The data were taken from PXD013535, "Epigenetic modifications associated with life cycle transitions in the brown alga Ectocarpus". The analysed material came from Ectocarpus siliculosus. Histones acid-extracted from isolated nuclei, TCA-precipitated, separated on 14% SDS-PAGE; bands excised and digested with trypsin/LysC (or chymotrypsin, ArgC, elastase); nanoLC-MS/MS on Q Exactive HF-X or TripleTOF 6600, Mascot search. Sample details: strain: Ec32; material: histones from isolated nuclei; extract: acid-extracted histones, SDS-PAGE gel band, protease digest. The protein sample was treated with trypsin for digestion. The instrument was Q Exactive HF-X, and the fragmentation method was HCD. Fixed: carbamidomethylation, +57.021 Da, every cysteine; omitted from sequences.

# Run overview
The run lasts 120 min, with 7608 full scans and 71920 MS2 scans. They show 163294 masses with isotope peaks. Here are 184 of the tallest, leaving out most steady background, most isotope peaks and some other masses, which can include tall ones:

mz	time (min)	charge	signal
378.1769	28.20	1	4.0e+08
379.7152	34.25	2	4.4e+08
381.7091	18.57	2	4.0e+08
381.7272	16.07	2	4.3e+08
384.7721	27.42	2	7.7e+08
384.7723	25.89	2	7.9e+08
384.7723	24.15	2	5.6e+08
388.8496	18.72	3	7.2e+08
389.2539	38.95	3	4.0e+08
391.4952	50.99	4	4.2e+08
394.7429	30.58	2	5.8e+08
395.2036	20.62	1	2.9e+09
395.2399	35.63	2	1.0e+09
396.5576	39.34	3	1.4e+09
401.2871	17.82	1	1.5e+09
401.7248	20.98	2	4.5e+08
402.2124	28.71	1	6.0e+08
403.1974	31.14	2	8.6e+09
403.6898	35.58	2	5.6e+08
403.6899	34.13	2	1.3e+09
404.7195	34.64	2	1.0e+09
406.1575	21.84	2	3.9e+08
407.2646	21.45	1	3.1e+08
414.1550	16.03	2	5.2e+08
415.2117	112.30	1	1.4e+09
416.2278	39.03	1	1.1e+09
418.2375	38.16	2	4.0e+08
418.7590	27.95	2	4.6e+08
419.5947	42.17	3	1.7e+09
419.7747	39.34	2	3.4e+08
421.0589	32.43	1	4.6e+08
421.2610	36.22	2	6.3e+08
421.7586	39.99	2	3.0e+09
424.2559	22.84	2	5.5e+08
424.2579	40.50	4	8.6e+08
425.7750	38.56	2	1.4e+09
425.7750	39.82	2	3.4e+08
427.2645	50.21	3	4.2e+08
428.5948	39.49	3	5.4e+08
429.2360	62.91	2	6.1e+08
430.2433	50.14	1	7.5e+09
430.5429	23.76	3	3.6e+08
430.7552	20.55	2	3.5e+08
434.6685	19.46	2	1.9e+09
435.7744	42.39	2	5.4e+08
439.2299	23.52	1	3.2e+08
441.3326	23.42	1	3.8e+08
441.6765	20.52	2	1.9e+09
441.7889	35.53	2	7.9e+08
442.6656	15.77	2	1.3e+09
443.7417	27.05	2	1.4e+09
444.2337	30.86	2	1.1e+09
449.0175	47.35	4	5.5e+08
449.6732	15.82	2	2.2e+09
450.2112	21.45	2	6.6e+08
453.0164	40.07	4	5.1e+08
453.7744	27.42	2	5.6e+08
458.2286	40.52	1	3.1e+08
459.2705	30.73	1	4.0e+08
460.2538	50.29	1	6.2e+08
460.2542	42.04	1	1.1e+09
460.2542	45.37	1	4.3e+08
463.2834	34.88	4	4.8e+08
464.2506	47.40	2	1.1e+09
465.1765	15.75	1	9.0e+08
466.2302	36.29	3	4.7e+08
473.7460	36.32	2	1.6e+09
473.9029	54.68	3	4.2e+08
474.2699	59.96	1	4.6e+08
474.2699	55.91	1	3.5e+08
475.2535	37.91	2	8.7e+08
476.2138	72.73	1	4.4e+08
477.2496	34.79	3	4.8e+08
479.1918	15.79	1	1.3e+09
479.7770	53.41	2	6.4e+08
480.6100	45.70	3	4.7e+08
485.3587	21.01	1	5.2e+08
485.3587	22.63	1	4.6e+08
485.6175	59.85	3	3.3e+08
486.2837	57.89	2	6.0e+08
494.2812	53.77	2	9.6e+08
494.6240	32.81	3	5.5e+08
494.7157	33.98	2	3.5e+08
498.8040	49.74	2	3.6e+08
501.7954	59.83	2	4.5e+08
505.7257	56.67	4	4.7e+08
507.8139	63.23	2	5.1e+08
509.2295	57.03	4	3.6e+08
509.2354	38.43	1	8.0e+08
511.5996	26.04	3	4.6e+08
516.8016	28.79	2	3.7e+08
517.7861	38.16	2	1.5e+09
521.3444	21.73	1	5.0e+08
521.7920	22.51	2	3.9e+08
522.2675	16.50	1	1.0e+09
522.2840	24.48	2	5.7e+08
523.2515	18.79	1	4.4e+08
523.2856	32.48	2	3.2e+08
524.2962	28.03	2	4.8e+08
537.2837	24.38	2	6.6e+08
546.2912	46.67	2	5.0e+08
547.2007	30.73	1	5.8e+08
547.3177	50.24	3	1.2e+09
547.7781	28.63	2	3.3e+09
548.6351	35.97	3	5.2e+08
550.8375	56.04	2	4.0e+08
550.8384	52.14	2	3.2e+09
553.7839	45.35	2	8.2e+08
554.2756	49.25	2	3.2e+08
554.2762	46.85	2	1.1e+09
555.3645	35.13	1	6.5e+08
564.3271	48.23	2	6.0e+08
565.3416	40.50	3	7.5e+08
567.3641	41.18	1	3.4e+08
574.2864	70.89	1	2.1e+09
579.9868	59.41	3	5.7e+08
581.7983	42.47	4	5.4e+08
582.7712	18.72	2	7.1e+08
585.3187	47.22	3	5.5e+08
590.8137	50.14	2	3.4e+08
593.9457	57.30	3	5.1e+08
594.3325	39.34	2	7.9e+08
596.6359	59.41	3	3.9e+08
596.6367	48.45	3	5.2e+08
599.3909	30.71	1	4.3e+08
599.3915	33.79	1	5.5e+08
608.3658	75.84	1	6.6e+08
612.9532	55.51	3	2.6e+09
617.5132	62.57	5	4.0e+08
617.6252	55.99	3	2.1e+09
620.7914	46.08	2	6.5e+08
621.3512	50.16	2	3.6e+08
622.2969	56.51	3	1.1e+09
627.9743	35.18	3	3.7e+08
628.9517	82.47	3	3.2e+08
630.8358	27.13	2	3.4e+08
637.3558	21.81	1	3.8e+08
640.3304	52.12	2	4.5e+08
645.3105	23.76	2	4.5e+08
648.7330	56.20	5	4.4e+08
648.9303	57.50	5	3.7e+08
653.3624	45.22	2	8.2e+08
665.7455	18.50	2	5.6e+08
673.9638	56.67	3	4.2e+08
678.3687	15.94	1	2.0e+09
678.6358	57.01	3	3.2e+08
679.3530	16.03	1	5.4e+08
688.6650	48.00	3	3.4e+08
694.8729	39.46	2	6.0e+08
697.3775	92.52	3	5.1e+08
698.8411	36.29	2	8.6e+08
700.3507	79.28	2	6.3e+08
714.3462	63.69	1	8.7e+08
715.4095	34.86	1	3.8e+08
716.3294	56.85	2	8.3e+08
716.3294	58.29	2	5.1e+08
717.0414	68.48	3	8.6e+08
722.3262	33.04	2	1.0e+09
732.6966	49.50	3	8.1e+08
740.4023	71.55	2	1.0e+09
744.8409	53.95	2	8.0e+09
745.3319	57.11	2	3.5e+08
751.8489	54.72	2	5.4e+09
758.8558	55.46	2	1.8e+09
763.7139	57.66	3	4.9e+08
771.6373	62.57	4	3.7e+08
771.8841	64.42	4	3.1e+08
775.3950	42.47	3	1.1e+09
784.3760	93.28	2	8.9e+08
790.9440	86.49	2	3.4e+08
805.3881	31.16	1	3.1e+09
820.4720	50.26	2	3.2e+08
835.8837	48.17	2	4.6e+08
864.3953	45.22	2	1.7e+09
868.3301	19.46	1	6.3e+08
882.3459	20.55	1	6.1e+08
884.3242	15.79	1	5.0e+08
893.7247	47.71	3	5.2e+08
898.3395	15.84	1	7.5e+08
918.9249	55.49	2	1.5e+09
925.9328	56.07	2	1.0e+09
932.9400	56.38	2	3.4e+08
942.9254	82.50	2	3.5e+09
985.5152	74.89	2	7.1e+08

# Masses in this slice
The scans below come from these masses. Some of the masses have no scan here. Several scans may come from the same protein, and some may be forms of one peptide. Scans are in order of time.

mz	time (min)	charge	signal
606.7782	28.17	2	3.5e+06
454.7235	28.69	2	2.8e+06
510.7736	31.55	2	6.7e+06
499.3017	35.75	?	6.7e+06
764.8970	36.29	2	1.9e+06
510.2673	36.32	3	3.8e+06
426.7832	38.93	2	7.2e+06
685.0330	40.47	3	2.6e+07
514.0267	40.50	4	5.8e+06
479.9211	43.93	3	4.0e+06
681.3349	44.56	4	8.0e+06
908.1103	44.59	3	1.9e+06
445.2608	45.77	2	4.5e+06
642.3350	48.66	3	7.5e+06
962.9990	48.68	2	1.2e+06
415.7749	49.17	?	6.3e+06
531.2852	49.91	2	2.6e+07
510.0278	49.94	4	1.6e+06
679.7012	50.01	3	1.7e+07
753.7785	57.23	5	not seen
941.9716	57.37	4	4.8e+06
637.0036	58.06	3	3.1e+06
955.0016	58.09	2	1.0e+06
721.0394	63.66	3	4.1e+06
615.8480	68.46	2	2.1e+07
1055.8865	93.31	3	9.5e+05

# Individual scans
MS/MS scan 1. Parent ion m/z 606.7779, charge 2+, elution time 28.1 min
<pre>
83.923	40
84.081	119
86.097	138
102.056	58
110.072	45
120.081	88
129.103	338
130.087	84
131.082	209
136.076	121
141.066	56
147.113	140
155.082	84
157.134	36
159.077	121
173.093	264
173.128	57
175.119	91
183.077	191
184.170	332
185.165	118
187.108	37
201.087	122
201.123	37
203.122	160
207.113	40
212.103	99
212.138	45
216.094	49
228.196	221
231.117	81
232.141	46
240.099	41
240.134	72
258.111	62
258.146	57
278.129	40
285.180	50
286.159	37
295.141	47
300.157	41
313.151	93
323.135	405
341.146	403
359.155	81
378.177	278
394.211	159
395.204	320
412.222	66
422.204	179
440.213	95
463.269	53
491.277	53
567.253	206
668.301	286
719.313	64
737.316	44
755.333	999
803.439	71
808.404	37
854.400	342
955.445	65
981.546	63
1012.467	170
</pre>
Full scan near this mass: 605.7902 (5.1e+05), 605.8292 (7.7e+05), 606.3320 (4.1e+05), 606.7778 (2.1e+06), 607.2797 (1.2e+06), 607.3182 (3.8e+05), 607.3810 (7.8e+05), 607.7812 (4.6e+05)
ID: EAGTVSTGDYGR (almost certain, 99%)
Protein: PsbP C-terminal domain-containing protein (Esi_0368_0002, D8LLI1)
Assignments:
ion	m/z
y7	755.333
b4-H2O	341.146
y8	854.400
y3	395.204
y6	668.301
y3-NH3	378.177
a2	173.093
internal GT-CO	131.082
y5	567.253
b2-H2O	183.077
y10	1012.467
b2	201.087
immonium Y	136.076
internal GT	159.077
b5-H2O	440.213
y1	175.119
b4	359.155
internal GTV-H2O	240.134
y9	955.445
b3	258.111
a1	102.056
internal GTV	258.146
internal TV-CO	173.128
internal GT-H2O	141.066
y2	232.141
y7-H2O	737.316
b3-H2O	240.099
internal VS	187.108
internal TV	201.123

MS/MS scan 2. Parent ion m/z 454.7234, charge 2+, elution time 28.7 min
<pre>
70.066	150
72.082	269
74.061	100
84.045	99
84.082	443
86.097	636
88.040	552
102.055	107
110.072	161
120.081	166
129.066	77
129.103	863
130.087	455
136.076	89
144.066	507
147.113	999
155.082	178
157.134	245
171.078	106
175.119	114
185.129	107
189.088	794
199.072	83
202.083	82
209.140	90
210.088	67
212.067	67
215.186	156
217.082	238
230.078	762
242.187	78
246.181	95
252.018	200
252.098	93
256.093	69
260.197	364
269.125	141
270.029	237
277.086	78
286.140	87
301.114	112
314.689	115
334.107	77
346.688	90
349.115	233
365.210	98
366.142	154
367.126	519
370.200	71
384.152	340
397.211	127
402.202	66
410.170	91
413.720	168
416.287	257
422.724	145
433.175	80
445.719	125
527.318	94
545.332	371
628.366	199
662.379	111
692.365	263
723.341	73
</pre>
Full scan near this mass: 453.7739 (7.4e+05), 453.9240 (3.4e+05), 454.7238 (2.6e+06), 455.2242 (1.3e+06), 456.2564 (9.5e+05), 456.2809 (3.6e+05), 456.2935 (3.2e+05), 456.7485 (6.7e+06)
ID: DTM(+15.99)EGVLK (almost certain, 99%)
Protein: PsbP C-terminal domain-containing protein (Esi_0368_0002, D8LLI1)
Assignments:
ion	m/z
y1	147.113
y1-H2O	129.103
a2	189.088
immonium L/I	86.097
a1	88.040
y1-NH3	130.087
immonium K-NH3	84.082
y5	545.332
y2	260.197
immonium V	72.082
y6	692.365
y4	416.287
b2	217.082
y6-CH4SO	628.366
prec-CH4SO++	422.724
y7++	397.211
prec-H2O++	445.719
y6-CH4SO++	314.689
immonium E	102.055
immonium T	74.061
immonium E-H2O	84.045
y7-CH4SO++	365.210
y5-H2O	527.318
y6++	346.688
internal EGV	286.140
b2-H2O	199.072
internal M(+15.99)EGV	433.175
y2-H2O	242.187
internal M(+15.99)E	277.086
internal M(+15.99)EG	334.107

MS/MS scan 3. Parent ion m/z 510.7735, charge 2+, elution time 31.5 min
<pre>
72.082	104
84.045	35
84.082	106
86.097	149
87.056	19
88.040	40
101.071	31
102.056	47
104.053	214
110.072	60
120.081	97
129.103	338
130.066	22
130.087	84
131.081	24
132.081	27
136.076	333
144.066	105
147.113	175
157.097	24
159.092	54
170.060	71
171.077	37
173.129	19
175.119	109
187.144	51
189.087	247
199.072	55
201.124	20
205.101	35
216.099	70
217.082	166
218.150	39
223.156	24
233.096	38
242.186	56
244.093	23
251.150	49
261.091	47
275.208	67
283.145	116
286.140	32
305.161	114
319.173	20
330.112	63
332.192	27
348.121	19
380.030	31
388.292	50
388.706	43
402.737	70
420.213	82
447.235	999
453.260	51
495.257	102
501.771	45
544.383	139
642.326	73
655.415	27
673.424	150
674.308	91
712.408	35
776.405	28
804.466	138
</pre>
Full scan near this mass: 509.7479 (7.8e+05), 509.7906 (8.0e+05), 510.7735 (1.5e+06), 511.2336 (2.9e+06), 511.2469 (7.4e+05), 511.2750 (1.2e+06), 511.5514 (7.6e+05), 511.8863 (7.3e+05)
Against scan 2, this peptide measures about 112.10 Da heavier. Shared peaks include scan 2's b2 and y1. Moved by the same mass, divided by the ion's charge: that scan's y6 to 804.466 (y7 here), y6++ to 402.737 (y7++ here), y7++ to 453.260 (y8++ here).
ID: DTMEGVLKK (almost certain, 99%)
Protein: PsbP C-terminal domain-containing protein (Esi_0368_0002, D8LLI1)
Assignments:
ion	m/z
y1-H2O	129.103
a2	189.087
immonium M	104.053
y1	147.113
b2	217.082
y6	673.424
immonium L/I	86.097
y5	544.383
y7	804.466
immonium K-NH3	84.082
immonium V	72.082
y1-NH3	130.087
y7++	402.737
y2	275.208
b3-H2O	330.112
b2-H2O	199.072
y8++	453.260
y3	388.292
immonium E	102.056
prec-H2O++	501.771
a1	88.040
immonium E-H2O	84.045
internal EGV	286.140
y6-H2O	655.415
b3	348.121

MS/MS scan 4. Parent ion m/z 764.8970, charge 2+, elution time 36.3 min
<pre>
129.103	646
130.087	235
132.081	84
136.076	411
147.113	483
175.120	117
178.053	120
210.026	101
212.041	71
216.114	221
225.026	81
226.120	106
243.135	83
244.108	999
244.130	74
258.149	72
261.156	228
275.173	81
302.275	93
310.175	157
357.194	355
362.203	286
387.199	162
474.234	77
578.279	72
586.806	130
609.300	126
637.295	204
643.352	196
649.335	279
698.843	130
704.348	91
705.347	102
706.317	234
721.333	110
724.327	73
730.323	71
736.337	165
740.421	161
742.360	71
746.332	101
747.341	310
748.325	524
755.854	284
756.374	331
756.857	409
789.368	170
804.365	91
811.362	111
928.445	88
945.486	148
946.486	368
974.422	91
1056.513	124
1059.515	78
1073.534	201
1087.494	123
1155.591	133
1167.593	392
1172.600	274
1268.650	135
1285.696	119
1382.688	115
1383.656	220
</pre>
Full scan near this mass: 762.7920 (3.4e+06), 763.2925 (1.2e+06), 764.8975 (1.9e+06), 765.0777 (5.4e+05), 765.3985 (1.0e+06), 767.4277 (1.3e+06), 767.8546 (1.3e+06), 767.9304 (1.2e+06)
ID: GWIVQRPNTDTNK (almost certain, 99%)
Protein: PsbP C-terminal domain-containing protein (Esi_0368_0002, D8LLI1)
Assignments:
ion	m/z
b2	244.108
y1-H2O	129.103
y1	147.113
b10	1167.593
b3	357.194
prec-NH3++	756.374
y3	362.203
y10	1172.600
y1-NH3	130.087
y2	261.156
a2	216.114
y9	1073.534
y11++	643.352
y7	789.368
b6	740.421
y8	945.486
b11	1268.650
y10-NH3	1155.591
y10++	586.806
y9-NH3	1056.513
y11	1285.696
b12	1382.688
y8-NH3	928.445
y2-NH3	244.130
y5	578.279

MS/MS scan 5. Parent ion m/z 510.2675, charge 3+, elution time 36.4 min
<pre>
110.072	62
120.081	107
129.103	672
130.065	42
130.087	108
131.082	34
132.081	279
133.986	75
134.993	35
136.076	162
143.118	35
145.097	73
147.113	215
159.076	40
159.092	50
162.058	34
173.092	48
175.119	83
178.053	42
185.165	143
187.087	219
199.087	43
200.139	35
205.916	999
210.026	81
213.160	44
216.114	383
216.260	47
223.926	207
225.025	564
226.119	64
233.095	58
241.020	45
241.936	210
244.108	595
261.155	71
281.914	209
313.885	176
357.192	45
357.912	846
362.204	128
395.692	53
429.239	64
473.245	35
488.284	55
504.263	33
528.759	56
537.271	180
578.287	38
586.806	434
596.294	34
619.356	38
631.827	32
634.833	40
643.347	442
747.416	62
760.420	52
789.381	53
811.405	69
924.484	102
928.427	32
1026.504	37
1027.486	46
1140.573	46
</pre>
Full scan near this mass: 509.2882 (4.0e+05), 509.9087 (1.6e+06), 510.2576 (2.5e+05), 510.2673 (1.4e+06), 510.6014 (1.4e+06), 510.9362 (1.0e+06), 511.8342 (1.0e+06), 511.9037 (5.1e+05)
Same neutral mass as scan 4, at another charge and at about the same time. Shared peaks include scan 4's b2, b3, y1, y2, y3, y7, y10++ and y11++.
ID: GWIVQRPNTDTNK (almost certain, 99%)
Protein: PsbP C-terminal domain-containing protein (Esi_0368_0002, D8LLI1)
Assignments:
ion	m/z
y1-H2O	129.103
b2	244.108
y11++	643.347
y10++	586.806
a2	216.114
y1	147.113
y9++	537.271
y3	362.204
y1-NH3	130.087
y2	261.155
y9-NH3++	528.759
y7	789.381
immonium W	159.092
y3-NH3++	173.092
b3	357.192
y8++	473.245
y2++	131.082
prec-H2O+++	504.263

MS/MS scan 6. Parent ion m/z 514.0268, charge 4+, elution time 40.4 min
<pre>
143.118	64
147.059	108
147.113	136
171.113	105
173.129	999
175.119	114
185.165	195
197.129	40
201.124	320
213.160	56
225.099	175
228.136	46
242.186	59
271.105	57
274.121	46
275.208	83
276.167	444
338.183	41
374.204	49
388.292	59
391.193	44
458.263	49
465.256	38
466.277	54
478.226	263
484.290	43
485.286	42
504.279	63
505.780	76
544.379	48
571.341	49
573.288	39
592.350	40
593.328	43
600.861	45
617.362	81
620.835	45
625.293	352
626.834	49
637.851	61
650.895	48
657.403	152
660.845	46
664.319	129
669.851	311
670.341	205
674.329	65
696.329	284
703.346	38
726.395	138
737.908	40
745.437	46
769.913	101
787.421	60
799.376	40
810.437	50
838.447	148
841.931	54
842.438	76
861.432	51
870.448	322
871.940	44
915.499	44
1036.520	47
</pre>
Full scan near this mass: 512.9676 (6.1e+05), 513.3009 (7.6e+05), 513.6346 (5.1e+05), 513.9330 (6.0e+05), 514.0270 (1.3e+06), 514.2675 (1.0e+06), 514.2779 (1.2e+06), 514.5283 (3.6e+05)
Against scan 3, the neutral mass is about 1032.55 Da heavier. Shared peaks include that scan's y1, y2, y3 and y5.
ID: SLIGGSSLSSKDTM(+15.99)EGVLKK (almost certain, 99%)
Protein: PsbP C-terminal domain-containing protein (Esi_0368_0002, D8LLI1)
Assignments:
ion	m/z
a2	173.129
y17++	870.448
b2	201.124
y12++	669.851
y17-CH4SO++	838.447
y13++	726.395
y1	147.113
y14++	769.913
y2	275.208
y16++ isotope	842.438
y12-CH4SO++	637.851
y3	388.292
y16++	841.931
y17-H2O++	861.432
y5	544.379
internal IGG	228.136
y12-H2O++	660.845
y14-CH4SO++	737.908

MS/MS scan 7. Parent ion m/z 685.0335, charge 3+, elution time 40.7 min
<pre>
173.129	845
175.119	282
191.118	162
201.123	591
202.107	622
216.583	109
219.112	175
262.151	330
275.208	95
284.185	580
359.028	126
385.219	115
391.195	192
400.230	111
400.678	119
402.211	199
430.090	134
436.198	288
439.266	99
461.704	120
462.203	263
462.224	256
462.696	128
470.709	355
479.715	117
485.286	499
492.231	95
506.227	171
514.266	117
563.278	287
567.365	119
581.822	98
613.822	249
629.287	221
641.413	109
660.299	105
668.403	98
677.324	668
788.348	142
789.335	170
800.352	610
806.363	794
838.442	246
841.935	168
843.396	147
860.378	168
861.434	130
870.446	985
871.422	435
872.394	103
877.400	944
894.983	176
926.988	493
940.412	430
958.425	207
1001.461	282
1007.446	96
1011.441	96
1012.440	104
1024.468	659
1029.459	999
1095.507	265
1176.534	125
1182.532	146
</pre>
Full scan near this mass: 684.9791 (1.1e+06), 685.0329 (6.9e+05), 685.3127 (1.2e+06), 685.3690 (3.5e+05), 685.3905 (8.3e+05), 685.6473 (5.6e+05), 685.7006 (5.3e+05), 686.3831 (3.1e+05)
Same neutral mass as scan 6, in a different charge state and at about the same time. Shared peaks include scan 6's b2, y2, y16++ and y17++.
ID: SLIGGSSLSSKDTM(+15.99)EGVLKK (about even, 60%); else none of these (about even, 40%)
Protein: PsbP C-terminal domain-containing protein (Esi_0368_0002, D8LLI1), if the peptide is right
Assignments:
ion	m/z
y17++	870.446
a2	173.129
b2	201.123
y18++	926.988
y17-CH4SO++	838.442
y18-CH4SO++	894.983
y16++	841.935
y17-H2O++	861.434
y2	275.208
Probable co-eluting peptide: RLDEDGNASAFAENTAESR [z=3] - y1 175.119, y2 262.151, b3 385.219, y3 391.195, b4 514.266, y5 563.278, b5 629.287, y6 677.324, b7 800.352, y7 806.363, y8 877.400, b9 958.425, y9 1024.468, b10 1029.459, y10 1095.507, b11 1176.534, y11 1182.532

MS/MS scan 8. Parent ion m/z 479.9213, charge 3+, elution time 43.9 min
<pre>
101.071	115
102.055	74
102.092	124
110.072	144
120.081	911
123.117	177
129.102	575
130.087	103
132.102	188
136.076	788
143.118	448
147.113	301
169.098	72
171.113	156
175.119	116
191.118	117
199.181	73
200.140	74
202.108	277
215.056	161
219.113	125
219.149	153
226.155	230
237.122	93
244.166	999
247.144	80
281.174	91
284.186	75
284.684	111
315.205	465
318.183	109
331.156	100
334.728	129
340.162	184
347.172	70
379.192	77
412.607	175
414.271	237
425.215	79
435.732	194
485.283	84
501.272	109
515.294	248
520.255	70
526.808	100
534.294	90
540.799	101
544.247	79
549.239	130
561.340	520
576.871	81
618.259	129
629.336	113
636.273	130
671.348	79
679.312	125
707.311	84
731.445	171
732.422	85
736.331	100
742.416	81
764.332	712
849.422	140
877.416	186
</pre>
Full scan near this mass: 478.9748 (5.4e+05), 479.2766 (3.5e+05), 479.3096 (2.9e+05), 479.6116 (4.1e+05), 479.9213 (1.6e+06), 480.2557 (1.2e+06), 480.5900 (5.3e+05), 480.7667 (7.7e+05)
ID: YGRGDSAGLFVAPK (almost certain, 99%)
Protein: PsbP C-terminal domain-containing protein (Esi_0368_0002, D8LLI1)
Assignments:
ion	m/z
y2	244.166
immonium F	120.081
immonium Y	136.076
b8	764.332
y1-H2O	129.102
y5	561.340
y3	315.205
internal GL-CO	143.118
y1	147.113
y4	414.271
y2-H2O	226.155
b9	877.416
y7	731.445
internal GL	171.113
internal FV-CO	219.149
a9	849.422
b6	636.273
b5	549.239
b6-H2O	618.259
a7	679.312
y13-NH3++	629.336
internal GLF	318.183
y1-NH3	130.087
y5++	281.174
b7	707.311
internal FV	247.144
internal AP	169.098

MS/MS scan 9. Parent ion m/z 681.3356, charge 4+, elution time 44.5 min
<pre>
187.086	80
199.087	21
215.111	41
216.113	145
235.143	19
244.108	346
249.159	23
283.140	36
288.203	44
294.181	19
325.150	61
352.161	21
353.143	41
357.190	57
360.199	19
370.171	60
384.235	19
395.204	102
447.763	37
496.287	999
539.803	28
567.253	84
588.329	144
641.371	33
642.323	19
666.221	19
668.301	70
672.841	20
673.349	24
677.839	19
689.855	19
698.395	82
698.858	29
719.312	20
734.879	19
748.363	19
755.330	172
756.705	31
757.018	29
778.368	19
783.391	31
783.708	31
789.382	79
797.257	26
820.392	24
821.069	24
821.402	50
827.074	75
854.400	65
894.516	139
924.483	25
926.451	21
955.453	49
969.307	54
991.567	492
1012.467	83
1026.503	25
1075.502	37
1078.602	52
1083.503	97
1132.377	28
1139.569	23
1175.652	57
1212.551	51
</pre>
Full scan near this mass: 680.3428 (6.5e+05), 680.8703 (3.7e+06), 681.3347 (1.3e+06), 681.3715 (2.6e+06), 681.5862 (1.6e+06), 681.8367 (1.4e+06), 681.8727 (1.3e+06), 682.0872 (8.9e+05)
Relative to scan 1, the neutral mass is about 1509.77 Da heavier. Recurring here: scan 1's y3, y5, y6, y7, y8, y9 and y10.
ID: GWIVQRPNTDTNKEAGTVSTGDYGR (almost certain, 99%)
Protein: PsbP C-terminal domain-containing protein (Esi_0368_0002, D8LLI1)
Assignments:
ion	m/z
b2	244.108
y7	755.330
a2	216.113
y3	395.204
y11	1083.503
y5	567.253
y10	1012.467
y22+++	789.382
y23+++	827.074
y6	668.301
y8	854.400
b3	357.190
y12	1212.551
y9	955.453
y2-NH3	215.111
b17-NH3++	926.451
y15++	778.368
internal VQR	384.235

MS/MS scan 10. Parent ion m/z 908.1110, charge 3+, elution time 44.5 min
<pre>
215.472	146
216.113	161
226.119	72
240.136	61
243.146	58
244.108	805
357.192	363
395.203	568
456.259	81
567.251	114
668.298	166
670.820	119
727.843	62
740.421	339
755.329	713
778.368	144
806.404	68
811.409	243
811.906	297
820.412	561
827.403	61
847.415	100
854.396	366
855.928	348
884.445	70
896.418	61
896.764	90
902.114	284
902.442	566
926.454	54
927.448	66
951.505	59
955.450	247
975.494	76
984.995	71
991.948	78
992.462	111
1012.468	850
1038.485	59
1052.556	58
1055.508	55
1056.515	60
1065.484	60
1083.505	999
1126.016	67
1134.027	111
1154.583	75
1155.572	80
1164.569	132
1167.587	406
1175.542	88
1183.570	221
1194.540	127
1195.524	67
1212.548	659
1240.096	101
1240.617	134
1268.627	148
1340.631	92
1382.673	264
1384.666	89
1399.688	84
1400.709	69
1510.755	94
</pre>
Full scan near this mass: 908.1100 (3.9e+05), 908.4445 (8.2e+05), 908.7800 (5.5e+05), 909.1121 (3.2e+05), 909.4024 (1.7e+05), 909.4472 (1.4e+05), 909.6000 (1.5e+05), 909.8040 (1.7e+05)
Same neutral mass as scan 9, in a different charge state and at about the same time. Shared peaks include that scan's y6, y7, y8, y9, y10, y11, y12 and y15++.
ID: GWIVQRPNTDTNKEAGTVSTGDYGR (almost certain, 99%)
Protein: PsbP C-terminal domain-containing protein (Esi_0368_0002, D8LLI1)
Assignments:
ion	m/z
y11	1083.505
y10	1012.468
b2	244.108
y7	755.329
y12	1212.548
y3	395.203
prec-NH3+++	902.442
b14++	820.412
b10	1167.587
y8	854.396
b3	357.192
b15++	855.928
b6	740.421
b14-NH3++	811.906
prec-H2O+++	902.114
b12	1382.673
y9	955.450
b14-H2O++	811.409
y22++	1183.570
y6	668.298
a2	216.113
b11	1268.627
y15++	778.368
b22++	1164.569
y12-H2O	1194.540
y13++	670.820
y5	567.251
y21++	1134.027
y23++	1240.096
b15-NH3++	847.415
b13	1510.755
y13	1340.631
b4	456.259
b22-H2O++	1155.572
y19++	991.948
b18-H2O++	975.494
b16++	884.445
y12-NH3	1195.524
y14++	727.843
y11-H2O	1065.484
b8	951.505
b9	1052.556
internal NK	243.146
b17-NH3++	926.454

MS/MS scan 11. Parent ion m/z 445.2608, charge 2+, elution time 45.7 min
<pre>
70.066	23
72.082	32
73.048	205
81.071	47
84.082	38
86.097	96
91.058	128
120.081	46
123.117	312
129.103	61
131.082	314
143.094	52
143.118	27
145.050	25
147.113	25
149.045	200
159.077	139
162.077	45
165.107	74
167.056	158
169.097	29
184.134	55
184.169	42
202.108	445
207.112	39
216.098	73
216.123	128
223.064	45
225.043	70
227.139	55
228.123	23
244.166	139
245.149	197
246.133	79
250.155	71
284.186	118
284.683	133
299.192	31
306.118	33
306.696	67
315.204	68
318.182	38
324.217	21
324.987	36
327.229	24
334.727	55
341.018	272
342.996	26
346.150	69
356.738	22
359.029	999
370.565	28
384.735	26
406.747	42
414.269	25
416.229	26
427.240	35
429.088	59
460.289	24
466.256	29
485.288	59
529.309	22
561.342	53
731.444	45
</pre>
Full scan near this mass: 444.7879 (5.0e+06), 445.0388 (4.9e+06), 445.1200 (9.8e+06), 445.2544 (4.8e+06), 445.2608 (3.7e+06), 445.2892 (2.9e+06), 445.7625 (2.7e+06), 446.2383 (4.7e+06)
Against scan 8, this peptide measures about 548.24 Da lighter. Recurring here: that scan's y1, y2, y3, y4, y5 and y7. Moved by the same mass: scan 8's b7 to 159.077 (b2 here), b8 to 216.098 (b3 here).
ID: SAGLFVAPK (highly likely, 95%)
Protein: PsbP C-terminal domain-containing protein (Esi_0368_0002, D8LLI1)
Assignments:
ion	m/z
a2	131.082
y2	244.166
b2	159.077
immonium L/I	86.097
b3	216.098
y3	315.204
y1-H2O	129.103
y2-NH3	227.139
y5	561.342
immonium F	120.081
y7	731.444
immonium K-NH3	84.082
immonium V	72.082
y1	147.113
y4	414.269
immonium P	70.066

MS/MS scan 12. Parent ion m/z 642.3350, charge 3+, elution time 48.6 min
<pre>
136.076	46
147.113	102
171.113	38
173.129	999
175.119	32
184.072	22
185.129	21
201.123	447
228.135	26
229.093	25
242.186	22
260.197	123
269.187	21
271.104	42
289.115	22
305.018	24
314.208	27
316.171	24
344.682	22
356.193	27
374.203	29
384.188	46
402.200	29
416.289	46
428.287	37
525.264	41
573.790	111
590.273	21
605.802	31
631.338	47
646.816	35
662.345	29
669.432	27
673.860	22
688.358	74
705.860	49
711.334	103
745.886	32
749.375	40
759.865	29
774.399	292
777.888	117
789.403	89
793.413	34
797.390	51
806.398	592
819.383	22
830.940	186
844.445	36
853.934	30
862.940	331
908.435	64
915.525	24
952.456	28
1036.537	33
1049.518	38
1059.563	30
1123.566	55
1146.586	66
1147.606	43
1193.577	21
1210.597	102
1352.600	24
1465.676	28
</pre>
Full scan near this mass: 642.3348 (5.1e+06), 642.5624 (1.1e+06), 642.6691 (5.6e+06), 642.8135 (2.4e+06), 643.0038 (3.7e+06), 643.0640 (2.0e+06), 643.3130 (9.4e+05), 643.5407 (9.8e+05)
Relative to scan 6, this peptide measures about 128.09 Da lighter. Shared peaks include that scan's b2 and y1. Moved by the same mass, divided by the ion's charge: that scan's y3 to 260.197 (y2 here), y5 to 416.289 (y4 here), y12++ to 605.802 (y11++ here), y13++ to 662.345 (y12++ here), y14++ to 705.860 (y13++ here).
ID: SLIGGSSLSSKDTM(+15.99)EGVLK (almost certain, 99%)
Protein: PsbP C-terminal domain-containing protein (Esi_0368_0002, D8LLI1)
Assignments:
ion	m/z
a2	173.129
y16++	806.398
b2	201.123
y17++	862.940
y16-CH4SO++	774.399
y17-CH4SO++	830.940
y2	260.197
y15++	777.888
y11	1210.597
y1	147.113
y8	908.435
y10	1123.566
y16-H2O++	797.390
y13++	705.860
y4	416.289
y14++	749.375
internal IG	171.113
y8-CH4SO	844.445
y7	793.413
y9	1036.537
y15-CH4SO++	745.886
y11++	605.802
y10-CH4SO	1059.563
y17-H2O++	853.934
y12++	662.345
b3	314.208
internal IGG	228.135
y13-CH4SO++	673.860
y2-H2O	242.186
internal GGSS	289.115
y11-NH3	1193.577

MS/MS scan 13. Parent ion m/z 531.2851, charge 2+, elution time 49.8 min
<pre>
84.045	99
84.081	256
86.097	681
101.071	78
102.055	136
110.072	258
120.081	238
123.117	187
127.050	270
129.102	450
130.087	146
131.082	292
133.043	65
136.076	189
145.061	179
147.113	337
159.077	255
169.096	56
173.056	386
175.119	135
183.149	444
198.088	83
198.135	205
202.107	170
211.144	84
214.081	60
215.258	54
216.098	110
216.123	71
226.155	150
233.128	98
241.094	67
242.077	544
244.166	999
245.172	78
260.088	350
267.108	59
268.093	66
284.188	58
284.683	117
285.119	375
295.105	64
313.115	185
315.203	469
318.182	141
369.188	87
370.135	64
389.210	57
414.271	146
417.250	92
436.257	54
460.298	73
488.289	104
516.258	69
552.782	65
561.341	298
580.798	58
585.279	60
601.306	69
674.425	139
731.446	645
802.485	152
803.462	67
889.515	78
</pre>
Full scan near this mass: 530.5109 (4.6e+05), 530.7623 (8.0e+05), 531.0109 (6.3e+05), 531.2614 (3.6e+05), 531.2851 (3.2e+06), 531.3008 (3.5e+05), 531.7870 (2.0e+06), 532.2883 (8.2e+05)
Relative to scan 11, the neutral mass is about 172.05 Da heavier. Shared peaks include scan 11's y1, y2, y3, y4, y5 and y7.
ID: GDSAGLFVAPK (almost certain, 99%)
Protein: PsbP C-terminal domain-containing protein (Esi_0368_0002, D8LLI1)
Assignments:
ion	m/z
y2	244.166
immonium L/I	86.097
y7	731.446
b3-H2O	242.077
y3	315.203
y1-H2O	129.102
b2	173.056
b3	260.088
y1	147.113
y5	561.341
internal SA-CO	131.082
immonium K-NH3	84.081
internal SA	159.077
immonium F	120.081
b4-H2O	313.115
a2	145.061
y8	802.485
y2-H2O	226.155
y4	414.271
y1-NH3	130.087
internal GLF	318.182
y6	674.425
internal SAG	216.098
internal GLFV	417.250
internal SAG-H2O	198.088
y9	889.515
b5-H2O	370.135
internal AP	169.096
y9-H2O++	436.257

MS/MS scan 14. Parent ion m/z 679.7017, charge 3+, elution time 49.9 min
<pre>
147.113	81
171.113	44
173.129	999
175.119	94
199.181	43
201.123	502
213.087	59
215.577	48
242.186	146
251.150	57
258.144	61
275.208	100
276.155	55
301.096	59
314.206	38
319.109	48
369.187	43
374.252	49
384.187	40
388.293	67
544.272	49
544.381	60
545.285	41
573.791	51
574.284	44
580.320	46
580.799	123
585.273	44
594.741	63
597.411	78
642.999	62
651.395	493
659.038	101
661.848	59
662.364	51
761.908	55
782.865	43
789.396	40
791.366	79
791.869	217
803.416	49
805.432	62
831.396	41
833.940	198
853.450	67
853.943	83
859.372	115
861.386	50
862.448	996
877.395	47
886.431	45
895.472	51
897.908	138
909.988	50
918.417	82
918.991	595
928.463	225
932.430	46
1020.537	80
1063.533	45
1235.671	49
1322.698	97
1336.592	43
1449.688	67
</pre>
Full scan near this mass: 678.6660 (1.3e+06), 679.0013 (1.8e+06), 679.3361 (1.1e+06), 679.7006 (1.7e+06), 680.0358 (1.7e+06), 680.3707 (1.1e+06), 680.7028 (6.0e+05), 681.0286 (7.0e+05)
Relative to scan 6, this peptide measures about 15.99 Da lighter. Recurring here: that scan's b2, y1, y2, y3 and y5. Shifted by that mass, divided by the ion's charge: that scan's y12++ to 661.848, y14++ to 761.908, y16++ to 833.940, y17++ to 862.448.
ID: SLIGGSSLSSKDTMEGVLKK (almost certain, 99%)
Protein: PsbP C-terminal domain-containing protein (Esi_0368_0002, D8LLI1)
Assignments:
ion	m/z
a2	173.129
y17++	862.448
y18++	918.991
b2	201.123
y16++	833.940
internal LK	242.186
y2	275.208
y12	1322.698
y17-NH3++	853.943
y1	147.113
y9	1020.537
y17-H2O++	853.450
y3	388.293
y15++	805.432
y5	544.381
y12++	661.848
y14++	761.908
y18-H2O++	909.988
y11	1235.671
internal IG	171.113
b3	314.206

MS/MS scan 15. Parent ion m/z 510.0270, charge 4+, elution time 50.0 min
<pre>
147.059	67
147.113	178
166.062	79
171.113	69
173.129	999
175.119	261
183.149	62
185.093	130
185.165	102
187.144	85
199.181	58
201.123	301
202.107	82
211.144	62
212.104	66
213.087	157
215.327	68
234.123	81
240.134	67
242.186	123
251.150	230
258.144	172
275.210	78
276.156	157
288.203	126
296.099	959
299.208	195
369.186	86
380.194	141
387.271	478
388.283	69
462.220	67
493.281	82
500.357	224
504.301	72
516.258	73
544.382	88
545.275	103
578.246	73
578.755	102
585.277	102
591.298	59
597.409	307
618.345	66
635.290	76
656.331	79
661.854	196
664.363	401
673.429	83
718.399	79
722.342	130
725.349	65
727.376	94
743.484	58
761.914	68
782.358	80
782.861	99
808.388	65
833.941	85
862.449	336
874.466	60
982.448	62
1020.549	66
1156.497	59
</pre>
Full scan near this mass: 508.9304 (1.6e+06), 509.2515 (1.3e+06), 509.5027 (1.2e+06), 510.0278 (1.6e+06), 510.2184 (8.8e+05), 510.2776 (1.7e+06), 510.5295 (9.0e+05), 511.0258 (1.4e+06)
The same neutral mass as scan 14, at another charge and at about the same time. Recurring here: scan 14's y1, y2, y5, y9, y12++, y14++, y16++ and y17++.
ID: SLIGGSSLSSKDTMEGVLKK (almost certain, 99%)
Protein: PsbP C-terminal domain-containing protein (Esi_0368_0002, D8LLI1)
Assignments:
ion	m/z
a2	173.129
y17++	862.449
b2	201.123
y12++	661.854
y1	147.113
y5	544.382
y16++	833.941
y6	673.429
y13++	718.399
y2	275.210
y14++	761.914
y11++	618.345
y9	1020.549

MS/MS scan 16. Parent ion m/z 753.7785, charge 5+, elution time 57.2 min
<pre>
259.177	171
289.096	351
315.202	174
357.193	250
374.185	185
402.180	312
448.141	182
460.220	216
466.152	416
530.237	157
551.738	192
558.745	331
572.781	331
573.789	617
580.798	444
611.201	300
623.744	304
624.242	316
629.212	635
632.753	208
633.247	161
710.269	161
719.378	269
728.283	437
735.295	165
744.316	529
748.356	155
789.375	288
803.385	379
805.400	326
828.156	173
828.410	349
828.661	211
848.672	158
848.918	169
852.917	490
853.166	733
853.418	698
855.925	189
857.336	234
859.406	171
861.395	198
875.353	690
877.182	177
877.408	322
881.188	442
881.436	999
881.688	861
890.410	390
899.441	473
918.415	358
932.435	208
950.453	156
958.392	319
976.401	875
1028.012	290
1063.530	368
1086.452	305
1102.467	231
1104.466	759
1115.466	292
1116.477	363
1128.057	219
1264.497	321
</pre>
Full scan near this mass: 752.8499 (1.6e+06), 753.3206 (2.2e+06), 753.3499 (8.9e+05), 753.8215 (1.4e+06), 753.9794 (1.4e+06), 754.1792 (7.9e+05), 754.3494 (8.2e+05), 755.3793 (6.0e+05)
ID: GWIVQRPNTDTNKEAGTVSTGDYGRGDSAGLFVAPK (highly likely, 90%)
Protein: PsbP C-terminal domain-containing protein (Esi_0368_0002, D8LLI1)
Assignments:
ion	m/z
y18++	899.441
y22++	1063.530
y16++	805.400
b19++	1028.012
y14++	719.378
b3	357.193
y23++	1128.057
b15++	855.925
y3	315.202

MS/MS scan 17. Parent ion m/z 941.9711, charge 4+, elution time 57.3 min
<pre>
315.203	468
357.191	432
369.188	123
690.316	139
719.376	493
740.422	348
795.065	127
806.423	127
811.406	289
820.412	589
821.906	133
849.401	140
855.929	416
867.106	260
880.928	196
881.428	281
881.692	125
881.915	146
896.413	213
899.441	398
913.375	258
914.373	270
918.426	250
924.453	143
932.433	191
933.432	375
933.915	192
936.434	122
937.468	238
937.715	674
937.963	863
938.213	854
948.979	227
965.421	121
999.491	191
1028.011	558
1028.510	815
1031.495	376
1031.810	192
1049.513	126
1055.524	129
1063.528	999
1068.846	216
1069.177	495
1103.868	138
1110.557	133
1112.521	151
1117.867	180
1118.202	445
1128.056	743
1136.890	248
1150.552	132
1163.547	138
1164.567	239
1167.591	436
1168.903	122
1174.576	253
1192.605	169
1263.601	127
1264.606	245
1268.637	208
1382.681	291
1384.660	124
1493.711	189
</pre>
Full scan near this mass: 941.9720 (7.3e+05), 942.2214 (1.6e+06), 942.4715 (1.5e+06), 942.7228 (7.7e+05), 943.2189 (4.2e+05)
The same neutral mass as scan 16, at another charge and at about the same time. Recurring here: scan 16's b3, b15++, b19++, y3, y14++, y18++, y22++ and y23++.
ID: GWIVQRPNTDTNKEAGTVSTGDYGRGDSAGLFVAPK (almost certain, 99%)
Protein: PsbP C-terminal domain-containing protein (Esi_0368_0002, D8LLI1)
Assignments:
ion	m/z
y22++	1063.528
prec-NH3++++ isotope	937.963
prec-NH3++++ 2nd isotope	938.213
b19++ isotope	1028.510
y23++	1128.056
prec-NH3++++	937.715
b14++	820.412
b19++	1028.011
b31+++ isotope	1069.177
y14++	719.376
y3	315.203
b32+++ isotope	1118.202
b10	1167.591
b3	357.191
b15++	855.929
y18++	899.441
b6	740.422
b12	1382.681
b14-H2O++	811.406
b34+++	1174.576
y33+++	1136.890
b22++	1164.567
prec-H2O++++	937.468
y19++	948.979
b31+++	1068.846
b11	1268.637
y20++	999.491
b32+++	1117.867
y32+++	1103.868
b10-NH3	1150.552
y24+++	795.065

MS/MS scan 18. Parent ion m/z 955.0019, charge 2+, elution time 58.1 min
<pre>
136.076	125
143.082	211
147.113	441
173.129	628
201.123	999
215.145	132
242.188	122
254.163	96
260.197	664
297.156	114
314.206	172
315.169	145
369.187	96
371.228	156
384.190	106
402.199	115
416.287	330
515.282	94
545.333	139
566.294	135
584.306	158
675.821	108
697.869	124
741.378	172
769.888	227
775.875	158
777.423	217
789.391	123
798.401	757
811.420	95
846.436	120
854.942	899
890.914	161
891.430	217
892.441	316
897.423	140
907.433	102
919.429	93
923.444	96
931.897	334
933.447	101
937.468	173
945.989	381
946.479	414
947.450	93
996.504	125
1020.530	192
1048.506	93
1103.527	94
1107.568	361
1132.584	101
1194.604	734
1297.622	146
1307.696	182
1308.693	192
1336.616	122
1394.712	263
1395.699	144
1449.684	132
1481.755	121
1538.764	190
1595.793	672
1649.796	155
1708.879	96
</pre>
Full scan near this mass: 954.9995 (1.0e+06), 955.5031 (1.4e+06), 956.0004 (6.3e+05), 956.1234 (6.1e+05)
Against scan 12, the neutral mass is about 15.99 Da lighter. Shared peaks include scan 12's b2, b3, y1, y2 and y4. Moved by the same mass: scan 12's y7 to 777.423, y8 to 892.441, y9 to 1020.530, y10 to 1107.568, y11 to 1194.604.
ID: SLIGGSSLSSKDTMEGVLK (almost certain, 99%)
Protein: PsbP C-terminal domain-containing protein (Esi_0368_0002, D8LLI1)
Assignments:
ion	m/z
b2	201.123
y17++	854.942
y16++	798.401
y11	1194.604
y16	1595.793
y2	260.197
a2	173.129
y1	147.113
prec-NH3++	946.479
prec-H2O++	945.989
y10	1107.568
y4	416.287
y8	892.441
y13	1394.712
y15++	769.888
y7	777.423
y9	1020.530
y12 isotope	1308.693
y15	1538.764
y12	1307.696
b3	314.206
y14++	741.378
b16++	775.875
b7-H2O	584.306
b4	371.228
b17	1649.796
y5	545.333
y13++	697.869
y16-H2O++	789.391
y2-H2O	242.188
y14	1481.755
y17-NH3++	846.436
b12	1132.584
y17	1708.879
b6	515.282

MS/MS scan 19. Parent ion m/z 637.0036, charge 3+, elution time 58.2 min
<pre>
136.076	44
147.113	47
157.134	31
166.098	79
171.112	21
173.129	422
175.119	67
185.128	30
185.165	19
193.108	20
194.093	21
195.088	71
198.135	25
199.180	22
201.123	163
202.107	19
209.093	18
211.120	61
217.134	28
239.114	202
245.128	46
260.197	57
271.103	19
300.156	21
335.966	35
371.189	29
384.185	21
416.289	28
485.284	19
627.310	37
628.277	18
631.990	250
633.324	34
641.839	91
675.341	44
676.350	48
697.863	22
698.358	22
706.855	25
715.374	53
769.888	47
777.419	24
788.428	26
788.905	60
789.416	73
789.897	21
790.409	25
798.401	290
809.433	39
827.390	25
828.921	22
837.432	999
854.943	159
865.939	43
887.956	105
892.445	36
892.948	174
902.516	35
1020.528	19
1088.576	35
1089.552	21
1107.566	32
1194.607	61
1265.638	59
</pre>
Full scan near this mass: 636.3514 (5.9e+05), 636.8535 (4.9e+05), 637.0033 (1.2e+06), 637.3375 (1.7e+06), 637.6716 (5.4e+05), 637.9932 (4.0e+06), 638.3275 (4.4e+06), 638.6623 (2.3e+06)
The same neutral mass as scan 18, in a different charge state and at about the same time. Recurring here: that scan's y7, y8, y10, y11, y13++, y15++, y16++ and y17++.
ID: SLIGGSSLSSKDTMEGVLK (almost certain, 99%)
Protein: PsbP C-terminal domain-containing protein (Esi_0368_0002, D8LLI1)
Assignments:
ion	m/z
a2	173.129
y16++	798.401
b2	201.123
y17++	854.943
y11	1194.607
y2	260.197
y15++	769.888
y1	147.113
y8	892.445
y10	1107.566
y4	416.289
y7	777.419
y13++	697.863
y10-H2O	1089.552

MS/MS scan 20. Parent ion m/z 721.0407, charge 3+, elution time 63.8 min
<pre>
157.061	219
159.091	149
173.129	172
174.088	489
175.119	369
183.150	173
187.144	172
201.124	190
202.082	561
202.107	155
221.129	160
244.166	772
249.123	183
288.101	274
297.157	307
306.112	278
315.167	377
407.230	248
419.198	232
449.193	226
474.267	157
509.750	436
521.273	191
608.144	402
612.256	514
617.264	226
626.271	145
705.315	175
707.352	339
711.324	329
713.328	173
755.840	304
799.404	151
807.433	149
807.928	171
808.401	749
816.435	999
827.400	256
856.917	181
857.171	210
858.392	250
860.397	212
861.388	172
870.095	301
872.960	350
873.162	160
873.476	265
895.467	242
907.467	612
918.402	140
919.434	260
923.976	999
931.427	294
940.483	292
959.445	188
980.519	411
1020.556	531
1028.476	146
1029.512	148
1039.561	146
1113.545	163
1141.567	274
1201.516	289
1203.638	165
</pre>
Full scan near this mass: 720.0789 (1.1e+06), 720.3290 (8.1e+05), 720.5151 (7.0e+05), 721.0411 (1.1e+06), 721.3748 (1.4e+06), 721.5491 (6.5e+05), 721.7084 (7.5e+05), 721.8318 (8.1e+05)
ID: NSLGSSNRDPILVTWNYPK (almost certain, 99%)
Protein: PsbP C-terminal domain-containing protein (Esi_0368_0002, D8LLI1)
Assignments:
ion	m/z
y16++	923.976
y2	244.166
y6	808.401
y7	907.467
b2	202.082
y8	1020.556
a2	174.088
y17++	980.519
b3	315.167
y5	707.352
b3-H2O	297.157
b9	931.427
b11	1141.567
y3	407.230
y15++	895.467
y4	521.273
internal SL	201.124
internal SL-CO	173.129
immonium W	159.091
b10	1028.476

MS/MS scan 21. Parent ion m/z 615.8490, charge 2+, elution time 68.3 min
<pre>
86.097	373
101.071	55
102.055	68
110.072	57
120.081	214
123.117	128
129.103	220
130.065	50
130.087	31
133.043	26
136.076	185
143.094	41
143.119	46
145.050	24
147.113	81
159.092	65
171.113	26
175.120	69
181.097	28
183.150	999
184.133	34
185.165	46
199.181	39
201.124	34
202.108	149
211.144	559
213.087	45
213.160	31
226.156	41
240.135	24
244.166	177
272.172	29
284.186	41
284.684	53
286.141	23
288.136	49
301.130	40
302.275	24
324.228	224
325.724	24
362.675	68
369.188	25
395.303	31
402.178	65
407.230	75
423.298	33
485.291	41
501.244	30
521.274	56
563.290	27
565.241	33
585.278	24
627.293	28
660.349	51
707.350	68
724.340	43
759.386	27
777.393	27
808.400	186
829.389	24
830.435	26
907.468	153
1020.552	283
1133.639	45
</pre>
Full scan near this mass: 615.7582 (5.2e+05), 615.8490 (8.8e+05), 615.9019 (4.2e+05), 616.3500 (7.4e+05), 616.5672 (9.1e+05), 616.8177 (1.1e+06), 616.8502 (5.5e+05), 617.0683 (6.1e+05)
Compared with scan 20, this peptide measures about 930.42 Da lighter. Shared peaks include that scan's y2, y3, y4, y5, y6, y7 and y8. Moved by the same mass: scan 20's b11 to 211.144 (b2 here).
ID: PILVTWNYPK (almost certain, 99%)
Protein: PsbP C-terminal domain-containing protein (Esi_0368_0002, D8LLI1)
Assignments:
ion	m/z
a2	183.150
b2	211.144
immonium L/I	86.097
y8	1020.552
b3	324.228
y1-H2O	129.103
y6	808.400
immonium Y	136.076
y2	244.166
y7	907.468
y1	147.113
y3	407.230
y5	707.350
immonium W	159.092
internal TWN	402.178
y4	521.274
internal TW	288.136
internal LV-CO	185.165
y9	1133.639
y2-H2O	226.156
internal WN	301.130
internal VT	201.124
internal TWNY	565.241
b4	423.298
y1-NH3	130.087
a4	395.303
internal LV	213.160
internal VTWN	501.244

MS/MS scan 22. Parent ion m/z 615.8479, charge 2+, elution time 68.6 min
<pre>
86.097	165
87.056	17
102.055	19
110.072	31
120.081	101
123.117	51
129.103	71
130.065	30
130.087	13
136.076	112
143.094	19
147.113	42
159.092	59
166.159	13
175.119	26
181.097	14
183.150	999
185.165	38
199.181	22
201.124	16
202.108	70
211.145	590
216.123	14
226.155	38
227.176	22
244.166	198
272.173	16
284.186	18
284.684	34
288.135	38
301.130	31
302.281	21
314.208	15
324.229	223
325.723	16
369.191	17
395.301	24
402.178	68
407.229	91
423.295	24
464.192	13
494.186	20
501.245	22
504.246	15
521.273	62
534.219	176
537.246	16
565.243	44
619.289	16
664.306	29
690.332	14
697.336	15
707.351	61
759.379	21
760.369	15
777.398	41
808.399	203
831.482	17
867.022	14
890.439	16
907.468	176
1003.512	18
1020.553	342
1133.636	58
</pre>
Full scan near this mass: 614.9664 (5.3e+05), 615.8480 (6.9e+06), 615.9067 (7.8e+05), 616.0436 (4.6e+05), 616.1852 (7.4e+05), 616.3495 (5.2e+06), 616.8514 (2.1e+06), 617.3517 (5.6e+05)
The same precursor as scan 21 and at about the same time. Recurring here: that scan's y2, y3, y4, y5, y6, y7, y8 and y9.
ID: PILVTWNYPK (almost certain, 99%)
Protein: PsbP C-terminal domain-containing protein (Esi_0368_0002, D8LLI1)
Assignments:
ion	m/z
a2	183.150
b2	211.145
y8	1020.553
b3	324.229
y6	808.399
y2	244.166
y7	907.468
immonium L/I	86.097
immonium Y	136.076
y3	407.229
y1-H2O	129.103
internal TWN	402.178
y4	521.273
y5	707.351
immonium W	159.092
y9	1133.636
internal TWNY	565.243
y1	147.113
internal TW	288.135
y2-H2O	226.155
internal WN	301.130
b4	423.295
a4	395.301
internal IL-CO	199.181
internal VTWN	501.245
internal IL	227.176
immonium N	87.056
y7-NH3	890.439
internal VT	201.124
internal LVT	314.208
y4-NH3	504.246
y5-NH3	690.332
internal WNY	464.192
y1-NH3	130.087

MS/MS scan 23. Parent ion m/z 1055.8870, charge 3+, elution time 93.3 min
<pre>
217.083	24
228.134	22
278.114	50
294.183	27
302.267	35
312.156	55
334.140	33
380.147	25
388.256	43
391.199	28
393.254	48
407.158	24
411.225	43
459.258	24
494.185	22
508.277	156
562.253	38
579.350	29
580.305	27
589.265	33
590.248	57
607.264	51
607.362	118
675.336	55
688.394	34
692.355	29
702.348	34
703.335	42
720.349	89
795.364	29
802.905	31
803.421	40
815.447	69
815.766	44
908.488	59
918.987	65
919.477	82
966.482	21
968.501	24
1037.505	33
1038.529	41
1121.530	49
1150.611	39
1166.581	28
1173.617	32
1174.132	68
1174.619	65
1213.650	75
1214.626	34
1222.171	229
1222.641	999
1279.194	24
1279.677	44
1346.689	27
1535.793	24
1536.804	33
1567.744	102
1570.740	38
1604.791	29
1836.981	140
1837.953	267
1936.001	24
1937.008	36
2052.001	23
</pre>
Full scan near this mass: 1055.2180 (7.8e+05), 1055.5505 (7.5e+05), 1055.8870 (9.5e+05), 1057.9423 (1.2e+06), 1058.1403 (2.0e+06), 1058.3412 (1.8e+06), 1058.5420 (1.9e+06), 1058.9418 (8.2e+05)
ID: LSEYNLPPVVDVPGGFN(+0.98)TLLEGYGKDGALK with an M+2 precursor (about even, 50%); else LSEYNLPPVVDVPGGFNTLLEGYGKDGALK with an M+3 precursor (less likely, 35%)
The 1 Da shift has two readings: isotope or deamidation.
Protein: PsbP C-terminal domain-containing protein (Esi_0368_0002, D8LLI1)
Assignments (top candidate):
ion	m/z
y24++	1222.641
y18	1837.953
internal PPVVD	508.277
b6	720.349
y18++	919.477
y24-H2O++	1213.650
y23++	1174.132
y9	908.488
b5-NH3	590.248
b3-H2O	312.156
b5	607.264
internal YN	278.114
internal PPVV	393.254
internal PVVD	411.225
y4	388.256
b6-NH3	703.335
y11	1150.611
y19	1937.008
y7	688.394
b6-H2O	702.348
b5-H2O	589.265
internal YNL	391.199
internal PPV	294.183
internal SEY	380.147
internal EYN	407.158
internal SE	217.083
y25++	1279.194
y20	2052.001
internal NL	228.134

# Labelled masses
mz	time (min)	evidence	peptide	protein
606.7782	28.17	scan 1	EAGTVSTGDYGR	PsbP C-terminal domain-containing protein (D8LLI1)
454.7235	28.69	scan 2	DTM(+15.99)EGVLK	PsbP C-terminal domain-containing protein (D8LLI1)
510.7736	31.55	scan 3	DTMEGVLKK	PsbP C-terminal domain-containing protein (D8LLI1)
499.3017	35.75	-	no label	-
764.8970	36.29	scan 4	GWIVQRPNTDTNK	PsbP C-terminal domain-containing protein (D8LLI1)
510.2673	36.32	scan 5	GWIVQRPNTDTNK	PsbP C-terminal domain-containing protein (D8LLI1)
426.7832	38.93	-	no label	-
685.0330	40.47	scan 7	SLIGGSSLSSKDTM(+15.99)EGVLKK (uncertain)	PsbP C-terminal domain-containing protein (D8LLI1), if the peptide is right
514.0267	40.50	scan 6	SLIGGSSLSSKDTM(+15.99)EGVLKK	PsbP C-terminal domain-containing protein (D8LLI1)
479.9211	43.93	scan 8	YGRGDSAGLFVAPK	PsbP C-terminal domain-containing protein (D8LLI1)
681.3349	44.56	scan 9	GWIVQRPNTDTNKEAGTVSTGDYGR	PsbP C-terminal domain-containing protein (D8LLI1)
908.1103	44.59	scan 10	GWIVQRPNTDTNKEAGTVSTGDYGR	PsbP C-terminal domain-containing protein (D8LLI1)
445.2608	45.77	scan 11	SAGLFVAPK	PsbP C-terminal domain-containing protein (D8LLI1)
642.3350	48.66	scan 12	SLIGGSSLSSKDTM(+15.99)EGVLK	PsbP C-terminal domain-containing protein (D8LLI1)
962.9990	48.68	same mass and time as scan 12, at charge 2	SLIGGSSLSSKDTM(+15.99)EGVLK	PsbP C-terminal domain-containing protein (D8LLI1)
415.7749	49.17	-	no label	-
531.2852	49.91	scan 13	GDSAGLFVAPK	PsbP C-terminal domain-containing protein (D8LLI1)
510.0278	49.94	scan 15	SLIGGSSLSSKDTMEGVLKK	PsbP C-terminal domain-containing protein (D8LLI1)
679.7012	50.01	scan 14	SLIGGSSLSSKDTMEGVLKK	PsbP C-terminal domain-containing protein (D8LLI1)
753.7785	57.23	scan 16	GWIVQRPNTDTNKEAGTVSTGDYGRGDSAGLFVAPK	PsbP C-terminal domain-containing protein (D8LLI1)
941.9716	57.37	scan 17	GWIVQRPNTDTNKEAGTVSTGDYGRGDSAGLFVAPK	PsbP C-terminal domain-containing protein (D8LLI1)
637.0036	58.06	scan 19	SLIGGSSLSSKDTMEGVLK	PsbP C-terminal domain-containing protein (D8LLI1)
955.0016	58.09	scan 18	SLIGGSSLSSKDTMEGVLK	PsbP C-terminal domain-containing protein (D8LLI1)
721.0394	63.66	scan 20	NSLGSSNRDPILVTWNYPK	PsbP C-terminal domain-containing protein (D8LLI1)
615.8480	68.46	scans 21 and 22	PILVTWNYPK	PsbP C-terminal domain-containing protein (D8LLI1)
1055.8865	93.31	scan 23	LSEYNLPPVVDVPGGFN(+0.98)TLLEGYGKDGALK with an M+2 precursor (uncertain)	PsbP C-terminal domain-containing protein (D8LLI1)

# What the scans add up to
- Scans 1, 2, 3, 4, 5, 6, 8, 9, 10, 11, 12, 13, 14, 15, 16, 17, 18, 19, 20, 21, 22 and 23: 14 peptides of PsbP C-terminal domain-containing protein (Esi_0368_0002, D8LLI1). These scans cover residues 98-202 of its 298 residues. Scan 7 may belong here too.